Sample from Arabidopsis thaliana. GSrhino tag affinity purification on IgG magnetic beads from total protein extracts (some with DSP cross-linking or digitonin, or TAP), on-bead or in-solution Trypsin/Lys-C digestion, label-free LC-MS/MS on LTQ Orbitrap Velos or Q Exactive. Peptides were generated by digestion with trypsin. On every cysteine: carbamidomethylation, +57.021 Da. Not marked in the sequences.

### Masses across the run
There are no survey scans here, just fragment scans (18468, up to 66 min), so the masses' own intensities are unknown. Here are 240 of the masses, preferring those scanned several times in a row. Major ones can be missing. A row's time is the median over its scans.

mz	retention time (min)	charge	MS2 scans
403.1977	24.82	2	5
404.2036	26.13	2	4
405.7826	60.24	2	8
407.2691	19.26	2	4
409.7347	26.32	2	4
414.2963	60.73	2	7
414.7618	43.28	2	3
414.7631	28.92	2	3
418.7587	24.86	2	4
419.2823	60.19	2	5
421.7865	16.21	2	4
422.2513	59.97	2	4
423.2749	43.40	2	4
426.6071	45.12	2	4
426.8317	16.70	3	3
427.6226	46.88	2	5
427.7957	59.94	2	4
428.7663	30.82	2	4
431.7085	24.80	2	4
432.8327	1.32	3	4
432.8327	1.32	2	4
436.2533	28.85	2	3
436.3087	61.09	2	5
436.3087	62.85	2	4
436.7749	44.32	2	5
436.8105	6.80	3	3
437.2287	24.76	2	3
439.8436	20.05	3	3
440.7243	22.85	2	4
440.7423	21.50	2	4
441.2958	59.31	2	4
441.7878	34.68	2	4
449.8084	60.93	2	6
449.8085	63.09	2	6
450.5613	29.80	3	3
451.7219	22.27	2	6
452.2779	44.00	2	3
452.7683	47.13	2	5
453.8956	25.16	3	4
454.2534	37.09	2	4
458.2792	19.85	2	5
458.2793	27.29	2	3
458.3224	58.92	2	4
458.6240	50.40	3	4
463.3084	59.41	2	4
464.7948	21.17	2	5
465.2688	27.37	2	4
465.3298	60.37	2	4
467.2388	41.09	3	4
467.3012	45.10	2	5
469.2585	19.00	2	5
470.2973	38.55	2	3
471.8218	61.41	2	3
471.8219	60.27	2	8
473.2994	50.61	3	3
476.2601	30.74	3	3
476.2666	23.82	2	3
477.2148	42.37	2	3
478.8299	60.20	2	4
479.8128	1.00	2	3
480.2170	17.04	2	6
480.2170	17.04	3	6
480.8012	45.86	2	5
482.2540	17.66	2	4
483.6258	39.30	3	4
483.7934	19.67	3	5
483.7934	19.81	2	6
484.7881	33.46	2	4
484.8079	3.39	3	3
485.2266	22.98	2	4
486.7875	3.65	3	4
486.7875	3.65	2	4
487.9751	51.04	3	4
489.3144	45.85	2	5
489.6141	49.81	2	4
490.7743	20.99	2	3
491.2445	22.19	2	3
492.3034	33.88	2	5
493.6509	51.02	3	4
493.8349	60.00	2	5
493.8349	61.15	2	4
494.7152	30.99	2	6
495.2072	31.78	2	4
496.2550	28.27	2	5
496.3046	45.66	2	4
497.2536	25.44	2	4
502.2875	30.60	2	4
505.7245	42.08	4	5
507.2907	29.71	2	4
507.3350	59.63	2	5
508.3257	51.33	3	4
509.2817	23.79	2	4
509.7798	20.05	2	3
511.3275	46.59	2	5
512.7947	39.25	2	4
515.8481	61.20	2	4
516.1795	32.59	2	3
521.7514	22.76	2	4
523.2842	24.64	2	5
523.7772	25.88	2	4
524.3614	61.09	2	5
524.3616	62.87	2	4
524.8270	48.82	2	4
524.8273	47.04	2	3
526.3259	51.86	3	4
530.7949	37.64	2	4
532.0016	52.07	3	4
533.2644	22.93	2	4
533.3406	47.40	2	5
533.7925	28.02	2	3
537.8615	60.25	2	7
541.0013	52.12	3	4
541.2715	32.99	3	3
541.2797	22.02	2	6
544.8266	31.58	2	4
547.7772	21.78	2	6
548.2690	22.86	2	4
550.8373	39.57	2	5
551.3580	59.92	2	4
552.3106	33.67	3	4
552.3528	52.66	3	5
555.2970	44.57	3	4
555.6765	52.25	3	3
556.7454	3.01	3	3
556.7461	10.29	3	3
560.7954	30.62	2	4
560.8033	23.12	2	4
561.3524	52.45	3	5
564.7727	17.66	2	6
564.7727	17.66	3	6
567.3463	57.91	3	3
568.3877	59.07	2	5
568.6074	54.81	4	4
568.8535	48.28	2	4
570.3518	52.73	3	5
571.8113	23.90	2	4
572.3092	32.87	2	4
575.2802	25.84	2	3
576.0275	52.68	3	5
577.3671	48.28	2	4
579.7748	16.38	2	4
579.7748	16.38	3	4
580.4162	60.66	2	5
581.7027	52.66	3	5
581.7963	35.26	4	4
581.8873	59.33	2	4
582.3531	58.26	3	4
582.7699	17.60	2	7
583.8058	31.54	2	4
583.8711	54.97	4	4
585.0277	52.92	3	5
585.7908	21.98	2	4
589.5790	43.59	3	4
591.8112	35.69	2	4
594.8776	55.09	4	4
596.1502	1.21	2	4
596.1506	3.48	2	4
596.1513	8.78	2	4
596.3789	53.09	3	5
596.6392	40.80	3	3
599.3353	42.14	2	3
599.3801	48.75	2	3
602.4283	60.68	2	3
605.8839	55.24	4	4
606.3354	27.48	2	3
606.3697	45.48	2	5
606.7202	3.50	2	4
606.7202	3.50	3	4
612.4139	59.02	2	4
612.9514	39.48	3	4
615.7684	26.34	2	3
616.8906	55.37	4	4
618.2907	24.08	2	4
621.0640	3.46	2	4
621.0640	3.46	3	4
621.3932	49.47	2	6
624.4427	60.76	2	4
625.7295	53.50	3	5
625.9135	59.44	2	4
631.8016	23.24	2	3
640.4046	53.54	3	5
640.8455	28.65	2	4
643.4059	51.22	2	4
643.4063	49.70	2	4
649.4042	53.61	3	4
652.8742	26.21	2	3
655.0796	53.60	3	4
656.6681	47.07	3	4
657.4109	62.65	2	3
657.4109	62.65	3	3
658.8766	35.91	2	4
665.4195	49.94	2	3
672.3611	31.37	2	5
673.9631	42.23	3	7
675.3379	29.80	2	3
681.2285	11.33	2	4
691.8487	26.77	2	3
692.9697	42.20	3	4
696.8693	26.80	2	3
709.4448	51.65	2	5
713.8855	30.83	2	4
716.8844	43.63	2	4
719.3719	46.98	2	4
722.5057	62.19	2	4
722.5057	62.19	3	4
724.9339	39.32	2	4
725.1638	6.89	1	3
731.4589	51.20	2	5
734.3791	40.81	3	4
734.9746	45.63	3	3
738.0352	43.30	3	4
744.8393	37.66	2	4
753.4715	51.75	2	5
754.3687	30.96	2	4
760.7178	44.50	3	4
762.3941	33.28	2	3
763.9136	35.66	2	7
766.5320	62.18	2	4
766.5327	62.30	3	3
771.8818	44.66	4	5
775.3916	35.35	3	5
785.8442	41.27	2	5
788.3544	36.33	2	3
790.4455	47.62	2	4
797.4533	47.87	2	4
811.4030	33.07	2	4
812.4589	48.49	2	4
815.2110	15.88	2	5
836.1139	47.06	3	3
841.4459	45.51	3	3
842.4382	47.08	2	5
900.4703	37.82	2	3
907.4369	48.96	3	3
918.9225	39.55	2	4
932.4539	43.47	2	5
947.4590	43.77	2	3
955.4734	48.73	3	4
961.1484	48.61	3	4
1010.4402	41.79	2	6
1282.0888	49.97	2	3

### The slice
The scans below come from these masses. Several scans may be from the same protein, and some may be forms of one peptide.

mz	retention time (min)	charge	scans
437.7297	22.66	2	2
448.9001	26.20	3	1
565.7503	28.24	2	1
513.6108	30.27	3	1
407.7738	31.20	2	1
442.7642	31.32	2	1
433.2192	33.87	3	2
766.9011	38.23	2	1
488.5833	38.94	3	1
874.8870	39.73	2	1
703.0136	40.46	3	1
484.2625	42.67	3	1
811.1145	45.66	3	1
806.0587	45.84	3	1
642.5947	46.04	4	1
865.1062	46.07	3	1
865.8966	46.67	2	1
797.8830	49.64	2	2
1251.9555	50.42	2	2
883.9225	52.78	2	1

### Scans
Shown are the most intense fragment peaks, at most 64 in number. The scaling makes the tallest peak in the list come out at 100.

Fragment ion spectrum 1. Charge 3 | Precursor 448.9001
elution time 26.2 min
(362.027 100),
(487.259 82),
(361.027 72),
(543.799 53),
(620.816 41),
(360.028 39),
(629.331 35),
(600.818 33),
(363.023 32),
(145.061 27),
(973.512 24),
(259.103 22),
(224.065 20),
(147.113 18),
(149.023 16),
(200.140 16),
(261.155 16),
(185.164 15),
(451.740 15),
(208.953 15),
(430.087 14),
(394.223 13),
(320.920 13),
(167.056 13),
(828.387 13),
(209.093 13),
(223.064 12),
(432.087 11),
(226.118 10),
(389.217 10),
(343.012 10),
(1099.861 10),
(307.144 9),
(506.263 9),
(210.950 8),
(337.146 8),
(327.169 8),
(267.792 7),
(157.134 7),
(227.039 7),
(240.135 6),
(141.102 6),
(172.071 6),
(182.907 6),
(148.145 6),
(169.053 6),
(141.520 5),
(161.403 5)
Assigned peaks: 147.113 y1 +K | 261.155 y2 +N | 389.217 y3 +Q | 394.223 y6^2+ +RIE | 451.740 y7^2+ +D | 973.512 y8 +A | 487.259 y8^2+ | 543.799 y9^2+ +I | 600.818 y10^2+ +N | 629.331 y11^2+ +G | 145.061 b2 +SG | 259.103 b3 +N | 620.816 y11-17^2+ | 172.071 GN internal
Rank 1: SGNIADRIEQNK (confidence 99%)
From: Surfeit locus protein 6 (AN1_LOCUS21330, A0A654FYJ4)

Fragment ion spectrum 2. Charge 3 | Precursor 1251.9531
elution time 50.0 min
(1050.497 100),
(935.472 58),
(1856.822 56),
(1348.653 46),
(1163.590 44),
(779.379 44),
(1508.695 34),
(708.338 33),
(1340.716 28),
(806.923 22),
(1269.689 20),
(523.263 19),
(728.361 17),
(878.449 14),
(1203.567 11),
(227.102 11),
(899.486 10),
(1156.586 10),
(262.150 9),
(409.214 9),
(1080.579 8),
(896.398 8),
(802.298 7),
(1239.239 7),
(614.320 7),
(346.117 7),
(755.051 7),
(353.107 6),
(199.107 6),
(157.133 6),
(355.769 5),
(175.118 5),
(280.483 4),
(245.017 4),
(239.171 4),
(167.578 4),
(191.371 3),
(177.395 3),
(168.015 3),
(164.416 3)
Assigned peaks: 175.118 y1 +R | 262.150 y2 +S | 409.214 y3 +F | 523.263 y4 +N | 708.338 y6 +GQ | 779.379 y7 +A | 878.449 y8 +V | 935.472 y9 +G | 1050.497 y10 +N(+0.98) | 1163.590 y11 +I | 1348.653 y13 +GQ | 1508.695 y14 +C | 1856.822 y17 +SNF | 1080.579 b10 | 614.320 b11^2+ +F | 1340.716 b12 +L | 157.133 a2 | 199.107 PE-28 internal | 227.102 PE internal | 346.117 CGQ internal
Rank 1: AIPEPSRLESFLITNQVSNFCGQIN(+0.98)GVAGQNFSR at M+2 (confidence 90%)
From: Eukaryotic translation initiation factor 3 subunit H (TIF3H1, Q9C5Z2)

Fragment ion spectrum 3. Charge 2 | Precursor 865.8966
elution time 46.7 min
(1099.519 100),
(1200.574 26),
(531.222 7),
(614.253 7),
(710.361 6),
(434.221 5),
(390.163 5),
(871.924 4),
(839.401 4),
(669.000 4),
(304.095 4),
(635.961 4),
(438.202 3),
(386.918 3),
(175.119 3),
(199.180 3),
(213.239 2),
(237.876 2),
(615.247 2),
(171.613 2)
Assigned peaks: 175.119 y1 +R | 434.221 y3 +VC | 710.361 y5 +YI | 839.401 y6 +E | 1099.519 y8 +PY | 1200.574 y9 +T | 304.095 b3 +DGM | 531.222 b5 +NL | 614.253 b6-18 | 615.247 b6-17 | 390.163 PYE internal
Rank 1: DGMNLTPYEYIVCR (confidence 99%)
From: Probable alpha,alpha-trehalose-phosphate synthase [UDP-forming] 7 (TPS7, Q9LMI0)

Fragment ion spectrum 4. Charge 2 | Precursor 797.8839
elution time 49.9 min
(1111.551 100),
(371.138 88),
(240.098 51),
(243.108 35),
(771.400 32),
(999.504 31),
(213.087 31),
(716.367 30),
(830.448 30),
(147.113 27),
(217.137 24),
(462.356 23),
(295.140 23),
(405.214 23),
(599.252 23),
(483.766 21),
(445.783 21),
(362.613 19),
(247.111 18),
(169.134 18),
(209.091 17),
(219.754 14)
Assigned peaks: 147.113 y1 +K | 1111.551 y9 | 240.098 b2 +(-17.03)-QQ | 371.138 b3 +M | 599.252 b5 +ID | 405.214 YIQ internal
Rank 1: (-17.03)-QQMIDCYIQTLAK (confidence 90%)
From: Multiple organellar RNA editing factor 2, chloroplastic (MORF2, O22793)

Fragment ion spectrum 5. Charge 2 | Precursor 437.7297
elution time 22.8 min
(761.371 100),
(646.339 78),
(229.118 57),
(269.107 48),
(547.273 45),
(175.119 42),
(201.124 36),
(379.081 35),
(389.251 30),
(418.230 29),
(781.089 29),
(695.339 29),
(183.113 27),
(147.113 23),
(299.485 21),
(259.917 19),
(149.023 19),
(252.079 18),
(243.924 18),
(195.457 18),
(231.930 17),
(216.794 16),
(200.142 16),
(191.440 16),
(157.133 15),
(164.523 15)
Assigned peaks: 147.113 y1 +K | 418.230 y4 +EAA | 547.273 y5 +E | 646.339 y6 +V | 761.371 y7 +D | 229.118 b2 +LD | 200.142 y2-18 | 201.124 a2
Rank 1: LDVEEAAK (confidence 99%)
From: Surfeit locus protein 6 (AN1_LOCUS21330, A0A654FYJ4)

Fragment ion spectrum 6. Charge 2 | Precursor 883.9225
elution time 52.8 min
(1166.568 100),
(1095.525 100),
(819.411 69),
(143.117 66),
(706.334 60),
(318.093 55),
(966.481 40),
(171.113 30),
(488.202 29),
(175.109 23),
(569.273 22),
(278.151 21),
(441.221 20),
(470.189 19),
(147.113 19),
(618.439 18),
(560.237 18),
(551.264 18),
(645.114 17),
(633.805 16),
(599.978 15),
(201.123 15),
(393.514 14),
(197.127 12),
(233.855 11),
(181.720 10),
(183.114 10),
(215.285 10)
Assigned peaks: 147.113 y1 +K | 278.151 y2 +M | 441.221 y3 +Y | 569.273 y4 +Q | 706.334 y5 +H | 819.411 y6 +L | 966.481 y7 +F | 1095.525 y8 +E | 1166.568 y9 +A | 171.113 b2 +GI | 488.202 b5 +SDD | 551.264 y4-18 | 470.189 b5-18 | 143.117 a2 | 183.114 IS-18 internal | 201.123 IS internal | 318.093 SDD internal
Rank 1: GISDDLAEFLHQYMK (confidence 99%)
From: Defective in cullin neddylation protein (AT9943_LOCUS1372, A0A7G2DTI4)

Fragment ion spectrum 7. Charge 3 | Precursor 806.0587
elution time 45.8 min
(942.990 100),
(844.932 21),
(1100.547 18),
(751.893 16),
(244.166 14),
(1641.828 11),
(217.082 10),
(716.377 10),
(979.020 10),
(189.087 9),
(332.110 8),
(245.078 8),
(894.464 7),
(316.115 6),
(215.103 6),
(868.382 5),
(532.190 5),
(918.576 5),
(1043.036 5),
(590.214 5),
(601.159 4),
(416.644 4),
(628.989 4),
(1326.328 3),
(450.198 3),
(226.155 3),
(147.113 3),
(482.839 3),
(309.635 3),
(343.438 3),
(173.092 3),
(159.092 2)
Assigned peaks: 147.113 y1 +K | 244.166 y2 +P | 716.377 y12^2+ | 751.893 y13^2+ +A | 844.932 y14^2+ +W | 894.464 y15^2+ +V | 942.990 y16^2+ +P | 1043.036 y18^2+ +EA | 1100.547 y19^2+ +D | 217.082 b2 +SE | 332.110 b3 +D | 532.190 b5 +EA | 226.155 y2-18 | 189.087 a2 | 245.078 ED internal | 316.115 DEA internal | 159.092 W immonium
Rank 1: SEDEAPVWAPLRDNYMLANPK (confidence 90%)
From: Rrp15p protein (MIF21.13, F4K087)

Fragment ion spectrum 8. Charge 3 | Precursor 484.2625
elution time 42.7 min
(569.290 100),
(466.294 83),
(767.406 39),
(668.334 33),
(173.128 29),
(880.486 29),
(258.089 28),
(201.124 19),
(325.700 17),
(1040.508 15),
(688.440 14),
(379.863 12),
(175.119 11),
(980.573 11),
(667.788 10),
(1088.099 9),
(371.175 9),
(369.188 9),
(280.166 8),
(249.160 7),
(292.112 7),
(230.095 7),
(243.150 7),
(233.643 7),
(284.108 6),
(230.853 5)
Assigned peaks: 175.119 y1 +R | 233.643 y3^2+ +YK | 668.334 y5 +SD | 767.406 y6 +V | 880.486 y7 +I | 1040.508 y8 +C | 569.290 y9^2+ +P | 379.863 y9^3+ | 201.124 b2 +LS | 173.128 a2 | 230.095 PC-28 internal | 258.089 PC internal | 371.175 IPC internal
Rank 1: LSIPCIVSDYKR (confidence 99%)
From: Probable alpha,alpha-trehalose-phosphate synthase [UDP-forming] 7 (TPS7, Q9LMI0)

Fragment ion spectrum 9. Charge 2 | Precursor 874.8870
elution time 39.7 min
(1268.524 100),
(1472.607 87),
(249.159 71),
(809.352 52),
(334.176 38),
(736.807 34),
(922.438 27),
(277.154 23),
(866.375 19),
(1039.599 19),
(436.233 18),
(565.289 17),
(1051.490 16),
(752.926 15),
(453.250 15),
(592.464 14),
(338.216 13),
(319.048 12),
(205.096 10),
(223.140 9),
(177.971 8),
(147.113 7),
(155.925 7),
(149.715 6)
Assigned peaks: 147.113 y1 +K | 436.233 y4 +TST | 565.289 y5 +E | 809.352 y7 +DE | 922.438 y8 +I | 1051.490 y9 +E | 1268.524 y11 +GC | 1472.607 y13 +GF | 736.807 y13^2+ | 277.154 b2 +YL | 334.176 b3 +G | 249.159 a2 | 866.375 precursor-17^2+ | 205.096 GF internal
Rank 1: YLGFGCEIDEETSTK (confidence 99%)
From: Multiple organellar RNA editing factor 2, chloroplastic (MORF2, O22793)

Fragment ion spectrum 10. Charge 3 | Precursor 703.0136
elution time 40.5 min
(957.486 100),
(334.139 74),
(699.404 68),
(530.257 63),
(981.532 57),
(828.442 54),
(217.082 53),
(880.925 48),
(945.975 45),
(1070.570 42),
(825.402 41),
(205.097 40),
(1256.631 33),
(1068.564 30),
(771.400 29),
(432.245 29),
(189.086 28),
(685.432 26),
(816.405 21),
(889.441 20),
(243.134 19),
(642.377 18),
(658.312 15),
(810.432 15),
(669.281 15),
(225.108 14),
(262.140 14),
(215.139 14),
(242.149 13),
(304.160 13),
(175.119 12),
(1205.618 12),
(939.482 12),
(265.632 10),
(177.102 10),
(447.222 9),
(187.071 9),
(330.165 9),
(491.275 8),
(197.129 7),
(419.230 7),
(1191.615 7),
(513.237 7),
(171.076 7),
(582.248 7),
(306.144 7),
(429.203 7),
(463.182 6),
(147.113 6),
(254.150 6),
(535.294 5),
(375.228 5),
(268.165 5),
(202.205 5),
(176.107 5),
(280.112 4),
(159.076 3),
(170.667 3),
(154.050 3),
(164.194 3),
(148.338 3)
Assigned peaks: 175.119 y1 +R | 304.160 y2 +E | 530.257 y4 +PE | 265.632 y4^2+ | 658.312 y5 +Q | 771.400 y6 +L | 981.532 y8 +PI | 491.275 y8^2+ | 1068.564 y9 +S | 1205.618 y10 +H | 825.402 y14^2+ | 889.441 y15^2+ +Q | 945.975 y16^2+ +I | 217.082 b2 +SE | 330.165 b3 +I | 513.237 y4-17 | 816.405 y14-18^2+ | 880.925 y15-17^2+ | 189.086 a2 | 215.139 EI-28 internal | 242.149 IQ internal | 243.134 EI internal
Rank 1: SEIQSELDHSPILQPEER (confidence 99%)
From: Defective in cullin neddylation protein (AT9943_LOCUS1372, A0A7G2DTI4)

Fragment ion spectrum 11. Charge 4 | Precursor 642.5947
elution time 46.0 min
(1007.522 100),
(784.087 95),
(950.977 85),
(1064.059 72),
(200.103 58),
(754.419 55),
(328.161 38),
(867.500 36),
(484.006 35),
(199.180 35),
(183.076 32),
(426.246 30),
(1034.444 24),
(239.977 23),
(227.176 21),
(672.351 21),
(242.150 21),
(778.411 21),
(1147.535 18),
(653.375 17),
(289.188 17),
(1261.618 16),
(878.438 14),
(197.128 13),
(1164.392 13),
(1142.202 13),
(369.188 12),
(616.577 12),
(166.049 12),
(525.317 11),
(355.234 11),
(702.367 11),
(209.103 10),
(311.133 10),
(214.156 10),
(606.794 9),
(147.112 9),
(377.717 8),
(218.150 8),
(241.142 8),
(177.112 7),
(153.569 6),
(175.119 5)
Assigned peaks: 147.112 y1 +K | 218.150 y2 +A | 289.188 y3 +A | 426.246 y4 +H | 525.317 y5 +V | 653.375 y6 +Q | 754.419 y7 +T | 377.717 y7^2+ | 867.500 y8 +L | 950.977 y16^2+ | 1007.522 y17^2+ +L | 1064.059 y18^2+ +L | 200.103 b2 +AQ | 328.161 b3 +Q | 784.087 b20^3+ | 183.076 b2-17 | 311.133 b3-17 | 199.180 LL-28 internal | 209.103 HA internal | 214.156 QL-28 internal | 227.176 LL internal | 242.150 QL internal | 355.234 QLL internal
Rank 1: AQQLLLNDQERDYILTQVHAAK (confidence 99%)
From: Chaperone DnaJ-domain superfamily protein (At5g22080, Q9C580)

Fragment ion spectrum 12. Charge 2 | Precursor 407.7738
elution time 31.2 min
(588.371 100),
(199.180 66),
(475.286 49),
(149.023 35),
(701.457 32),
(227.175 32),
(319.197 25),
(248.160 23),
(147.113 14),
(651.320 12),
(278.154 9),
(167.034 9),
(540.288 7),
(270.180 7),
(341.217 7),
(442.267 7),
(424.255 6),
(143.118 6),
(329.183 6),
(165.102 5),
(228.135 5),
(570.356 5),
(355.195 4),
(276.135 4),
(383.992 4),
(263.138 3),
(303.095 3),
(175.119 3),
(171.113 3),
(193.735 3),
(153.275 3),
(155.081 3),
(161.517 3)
Assigned peaks: 147.113 y1 +K | 248.160 y2 +T | 319.197 y3 +A | 475.286 y5 +GV | 588.371 y6 +I | 701.457 y7 +L | 227.175 b2 +IL | 570.356 y6-18 | 199.180 a2 | 143.118 IG-28 internal | 171.113 IG internal | 228.135 GVA internal | 270.180 IGV internal | 329.183 GVAT internal | 341.217 IGVA internal
Rank 1: ILIGVATK (confidence 95%)
From: Rrp15p protein (MIF21.13, F4K087)

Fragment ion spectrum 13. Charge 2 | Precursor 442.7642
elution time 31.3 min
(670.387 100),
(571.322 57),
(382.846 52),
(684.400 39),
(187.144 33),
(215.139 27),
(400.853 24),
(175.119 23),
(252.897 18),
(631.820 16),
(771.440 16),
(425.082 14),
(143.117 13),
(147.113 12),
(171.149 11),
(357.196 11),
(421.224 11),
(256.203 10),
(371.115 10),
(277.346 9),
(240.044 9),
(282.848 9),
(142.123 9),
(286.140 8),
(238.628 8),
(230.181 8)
Assigned peaks: 175.119 y1 +R | 571.322 y5 | 670.387 y6 +V | 771.440 y7 +T | 215.139 b2 +LT | 187.144 a2 | 286.140 VEG internal
Rank 1: LTVEGPLR (confidence 95%)
From: Probable plastid-lipid-associated protein 13, chloroplastic (PAP13, Q8S9M1)

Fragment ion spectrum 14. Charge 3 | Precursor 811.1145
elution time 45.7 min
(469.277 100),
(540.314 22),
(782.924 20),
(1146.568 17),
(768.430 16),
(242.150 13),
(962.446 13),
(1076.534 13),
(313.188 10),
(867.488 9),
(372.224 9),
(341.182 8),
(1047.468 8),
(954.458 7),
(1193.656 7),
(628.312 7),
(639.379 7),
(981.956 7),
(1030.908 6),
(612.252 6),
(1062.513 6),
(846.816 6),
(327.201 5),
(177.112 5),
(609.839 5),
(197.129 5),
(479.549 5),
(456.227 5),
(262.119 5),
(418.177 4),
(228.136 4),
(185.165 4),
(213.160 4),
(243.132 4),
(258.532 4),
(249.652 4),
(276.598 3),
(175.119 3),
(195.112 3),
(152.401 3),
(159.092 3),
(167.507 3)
Assigned peaks: 372.224 y3 +PQK | 469.277 y4 +P | 540.314 y5 +A | 639.379 y6 +V | 768.430 y7 +E | 867.488 y8 +V | 242.150 b3 +AAV | 313.188 b4 +A | 628.312 b6 +WE | 1193.656 b12 | 782.924 b15^2+ +IEE | 185.165 LV-28 internal | 195.112 PP internal | 213.160 LV internal | 243.132 IE internal | 159.092 W immonium
Rank 1: AAVAWEAGKPLVIEEVEVAPPQK (confidence 90%)
From: Alcohol dehydrogenase class-P (ADH1, P06525)

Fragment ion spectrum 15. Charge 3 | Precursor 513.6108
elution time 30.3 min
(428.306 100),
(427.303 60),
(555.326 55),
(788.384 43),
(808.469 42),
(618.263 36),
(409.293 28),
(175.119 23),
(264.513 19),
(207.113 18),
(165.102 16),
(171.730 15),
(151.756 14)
Assigned peaks: 555.326 y5 | 808.469 y8 +GPV | 618.263 b6 | 788.384 b8 +LG
Rank 1: TKGDDTLGPVLSAHK (confidence 90%)
From: Rrp15p protein (MIF21.13, F4K087)

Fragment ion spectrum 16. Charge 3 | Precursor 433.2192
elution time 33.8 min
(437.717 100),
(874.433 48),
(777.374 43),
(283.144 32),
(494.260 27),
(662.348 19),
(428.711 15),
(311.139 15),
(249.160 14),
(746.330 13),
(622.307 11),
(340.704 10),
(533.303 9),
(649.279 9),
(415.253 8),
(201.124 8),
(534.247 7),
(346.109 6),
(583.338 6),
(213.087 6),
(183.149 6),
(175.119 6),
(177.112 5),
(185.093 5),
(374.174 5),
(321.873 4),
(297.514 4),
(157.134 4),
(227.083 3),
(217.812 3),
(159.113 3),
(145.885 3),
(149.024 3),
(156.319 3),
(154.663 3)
Assigned peaks: 533.303 y4 | 662.348 y5 +E | 777.374 y6 +D | 874.433 y7 +P | 437.717 y7^2+ | 494.260 y8^2+ +L | 311.139 b2 +FY | 428.711 y7-18^2+ | 283.144 a2 | 185.093 PD-28 internal | 213.087 PD internal
Rank 1: FYLPDETERK (confidence 99%)
From: Surfeit locus protein 6 (AN1_LOCUS21330, A0A654FYJ4)

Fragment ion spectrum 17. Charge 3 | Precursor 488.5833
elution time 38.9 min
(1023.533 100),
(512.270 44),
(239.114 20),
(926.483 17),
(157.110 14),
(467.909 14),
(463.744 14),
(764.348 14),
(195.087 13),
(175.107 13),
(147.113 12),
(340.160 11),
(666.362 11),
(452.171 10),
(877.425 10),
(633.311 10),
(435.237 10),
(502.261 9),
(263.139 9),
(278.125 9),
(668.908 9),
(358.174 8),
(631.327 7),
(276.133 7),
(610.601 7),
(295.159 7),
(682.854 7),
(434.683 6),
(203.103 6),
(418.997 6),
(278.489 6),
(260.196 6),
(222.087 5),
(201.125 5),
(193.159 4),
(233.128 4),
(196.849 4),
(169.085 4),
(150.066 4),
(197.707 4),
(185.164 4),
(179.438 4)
Assigned peaks: 147.113 y1 +K | 260.196 y2 +I | 666.362 y5 +FQM | 926.483 y7 +PY | 463.744 y7^2+ | 1023.533 y8 +P | 512.270 y8^2+ | 631.327 y10^2+ +TH | 203.103 b2 +TT | 175.107 a2 | 239.114 TH internal | 276.133 FQ internal | 340.160 TTH internal | 358.174 PPY internal | 764.348 PPYFQM internal
Rank 1: TTTHPPYFQMIK (confidence 99%)
From: hypothetical protein (At2g18050, A0A178VX64)

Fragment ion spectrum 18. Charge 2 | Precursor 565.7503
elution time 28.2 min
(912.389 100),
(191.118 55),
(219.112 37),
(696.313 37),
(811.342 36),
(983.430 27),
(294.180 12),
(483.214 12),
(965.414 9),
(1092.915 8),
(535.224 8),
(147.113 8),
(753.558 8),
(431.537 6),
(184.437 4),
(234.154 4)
Assigned peaks: 147.113 y1 +K | 294.180 y2 +F | 696.313 y6 | 811.342 y7 +D | 912.389 y8 +T | 983.430 y9 +A | 219.112 b2 +FA | 965.414 y9-18 | 483.214 y9-18^2+ | 191.118 a2
Rank 1: FATDGCNAFK (confidence 99%)
From: Rrp15p protein (MIF21.13, F4K087)

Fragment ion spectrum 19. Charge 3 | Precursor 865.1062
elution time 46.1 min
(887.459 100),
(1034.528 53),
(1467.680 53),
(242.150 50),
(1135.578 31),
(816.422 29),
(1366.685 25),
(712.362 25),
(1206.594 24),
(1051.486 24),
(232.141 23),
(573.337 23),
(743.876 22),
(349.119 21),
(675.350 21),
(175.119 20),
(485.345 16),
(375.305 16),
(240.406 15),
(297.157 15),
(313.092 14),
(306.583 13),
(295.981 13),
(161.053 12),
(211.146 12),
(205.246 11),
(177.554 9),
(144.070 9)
Assigned peaks: 175.119 y1 +R | 232.141 y2 +G | 573.337 y5 +VLE | 816.422 y7 +QD | 887.459 y8 +A | 1034.528 y9 +F | 1135.578 y10 +T | 1467.680 y13 +TCA | 242.150 b2 +IQ | 211.146 PI internal | 297.157 PAQ internal
Rank 1: IQYSKPAQPITCATFAQDVLEGR (confidence 90%)
From: PP2A regulatory subunit TAP46 (TAP46, Q8LDQ4)

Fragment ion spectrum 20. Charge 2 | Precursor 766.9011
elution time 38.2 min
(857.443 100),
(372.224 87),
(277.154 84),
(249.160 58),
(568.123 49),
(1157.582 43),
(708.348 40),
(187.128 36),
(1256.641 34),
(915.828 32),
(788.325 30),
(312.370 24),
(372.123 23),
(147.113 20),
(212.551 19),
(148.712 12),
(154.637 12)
Assigned peaks: 147.113 y1 +K | 372.224 y3 +PQ | 857.443 y8 | 1157.582 y11 +SNV | 1256.641 y12 +V | 277.154 b2 +IY | 249.160 a2
Rank 1: IYVSNVGAELDPQK (confidence 90%)
From: UBP1-associated protein 2A (UBA2A, Q9LES2)

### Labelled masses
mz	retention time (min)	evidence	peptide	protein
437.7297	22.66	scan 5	LDVEEAAK	Surfeit locus protein 6 (A0A654FYJ4)
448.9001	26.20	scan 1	SGNIADRIEQNK	Surfeit locus protein 6 (A0A654FYJ4)
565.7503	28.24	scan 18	FATDGCNAFK	MIF21.13
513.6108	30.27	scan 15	TKGDDTLGPVLSAHK	MIF21.13
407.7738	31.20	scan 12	ILIGVATK	MIF21.13
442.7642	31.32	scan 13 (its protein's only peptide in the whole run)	LTVEGPLR	PAP13 (rests on one peptide)
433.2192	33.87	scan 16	FYLPDETERK	Surfeit locus protein 6 (A0A654FYJ4)
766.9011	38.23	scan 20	IYVSNVGAELDPQK	UBA2A
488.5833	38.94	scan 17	TTTHPPYFQMIK	hypothetical protein (A0A178VX64)
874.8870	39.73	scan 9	YLGFGCEIDEETSTK	MORF2
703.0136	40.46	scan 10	SEIQSELDHSPILQPEER	Defective in cullin neddylation protein (A0A7G2DTI4)
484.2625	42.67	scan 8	LSIPCIVSDYKR	TPS7
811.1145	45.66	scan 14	AAVAWEAGKPLVIEEVEVAPPQK	ADH1
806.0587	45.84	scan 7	SEDEAPVWAPLRDNYMLANPK	MIF21.13
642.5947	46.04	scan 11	AQQLLLNDQERDYILTQVHAAK	Chaperone DnaJ-domain superfamily protein (Q9C580)
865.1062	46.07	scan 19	IQYSKPAQPITCATFAQDVLEGR	TAP46
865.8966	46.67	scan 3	DGMNLTPYEYIVCR	TPS7
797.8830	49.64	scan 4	(-17.03)-QQMIDCYIQTLAK	MORF2
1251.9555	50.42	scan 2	AIPEPSRLESFLITNQVSNFCGQIN(+0.98)GVAGQNFSR at M+2	TIF3H1
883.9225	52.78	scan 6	GISDDLAEFLHQYMK	Defective in cullin neddylation protein (A0A7G2DTI4)

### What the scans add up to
- Scans 1, 5 and 16: 3 peptides of Surfeit locus protein 6 (AN1_LOCUS21330, A0A654FYJ4). These scans cover residues 42-51, 228-235 and 346-357 of its 386 residues.
- Scans 3 and 8: 2 peptides of Probable alpha,alpha-trehalose-phosphate synthase [UDP-forming] 7 (TPS7, Q9LMI0). These scans cover residues 439-452 and 571-582 of its 851 residues.
- Scans 4 and 9: 2 peptides of Multiple organellar RNA editing factor 2, chloroplastic (MORF2, O22793). These scans cover residues 102-114 and 134-148 of its 219 residues.
- Scans 6 and 10: 2 peptides of Defective in cullin neddylation protein (AT9943_LOCUS1372, A0A7G2DTI4). These scans cover residues 342-359 and 481-495 of its 516 residues.
- Scans 7, 12, 15 and 18: 4 peptides of Rrp15p protein (MIF21.13, F4K087). These scans cover residues 123-132, 142-156, 201-208 and 309-329 of its 356 residues.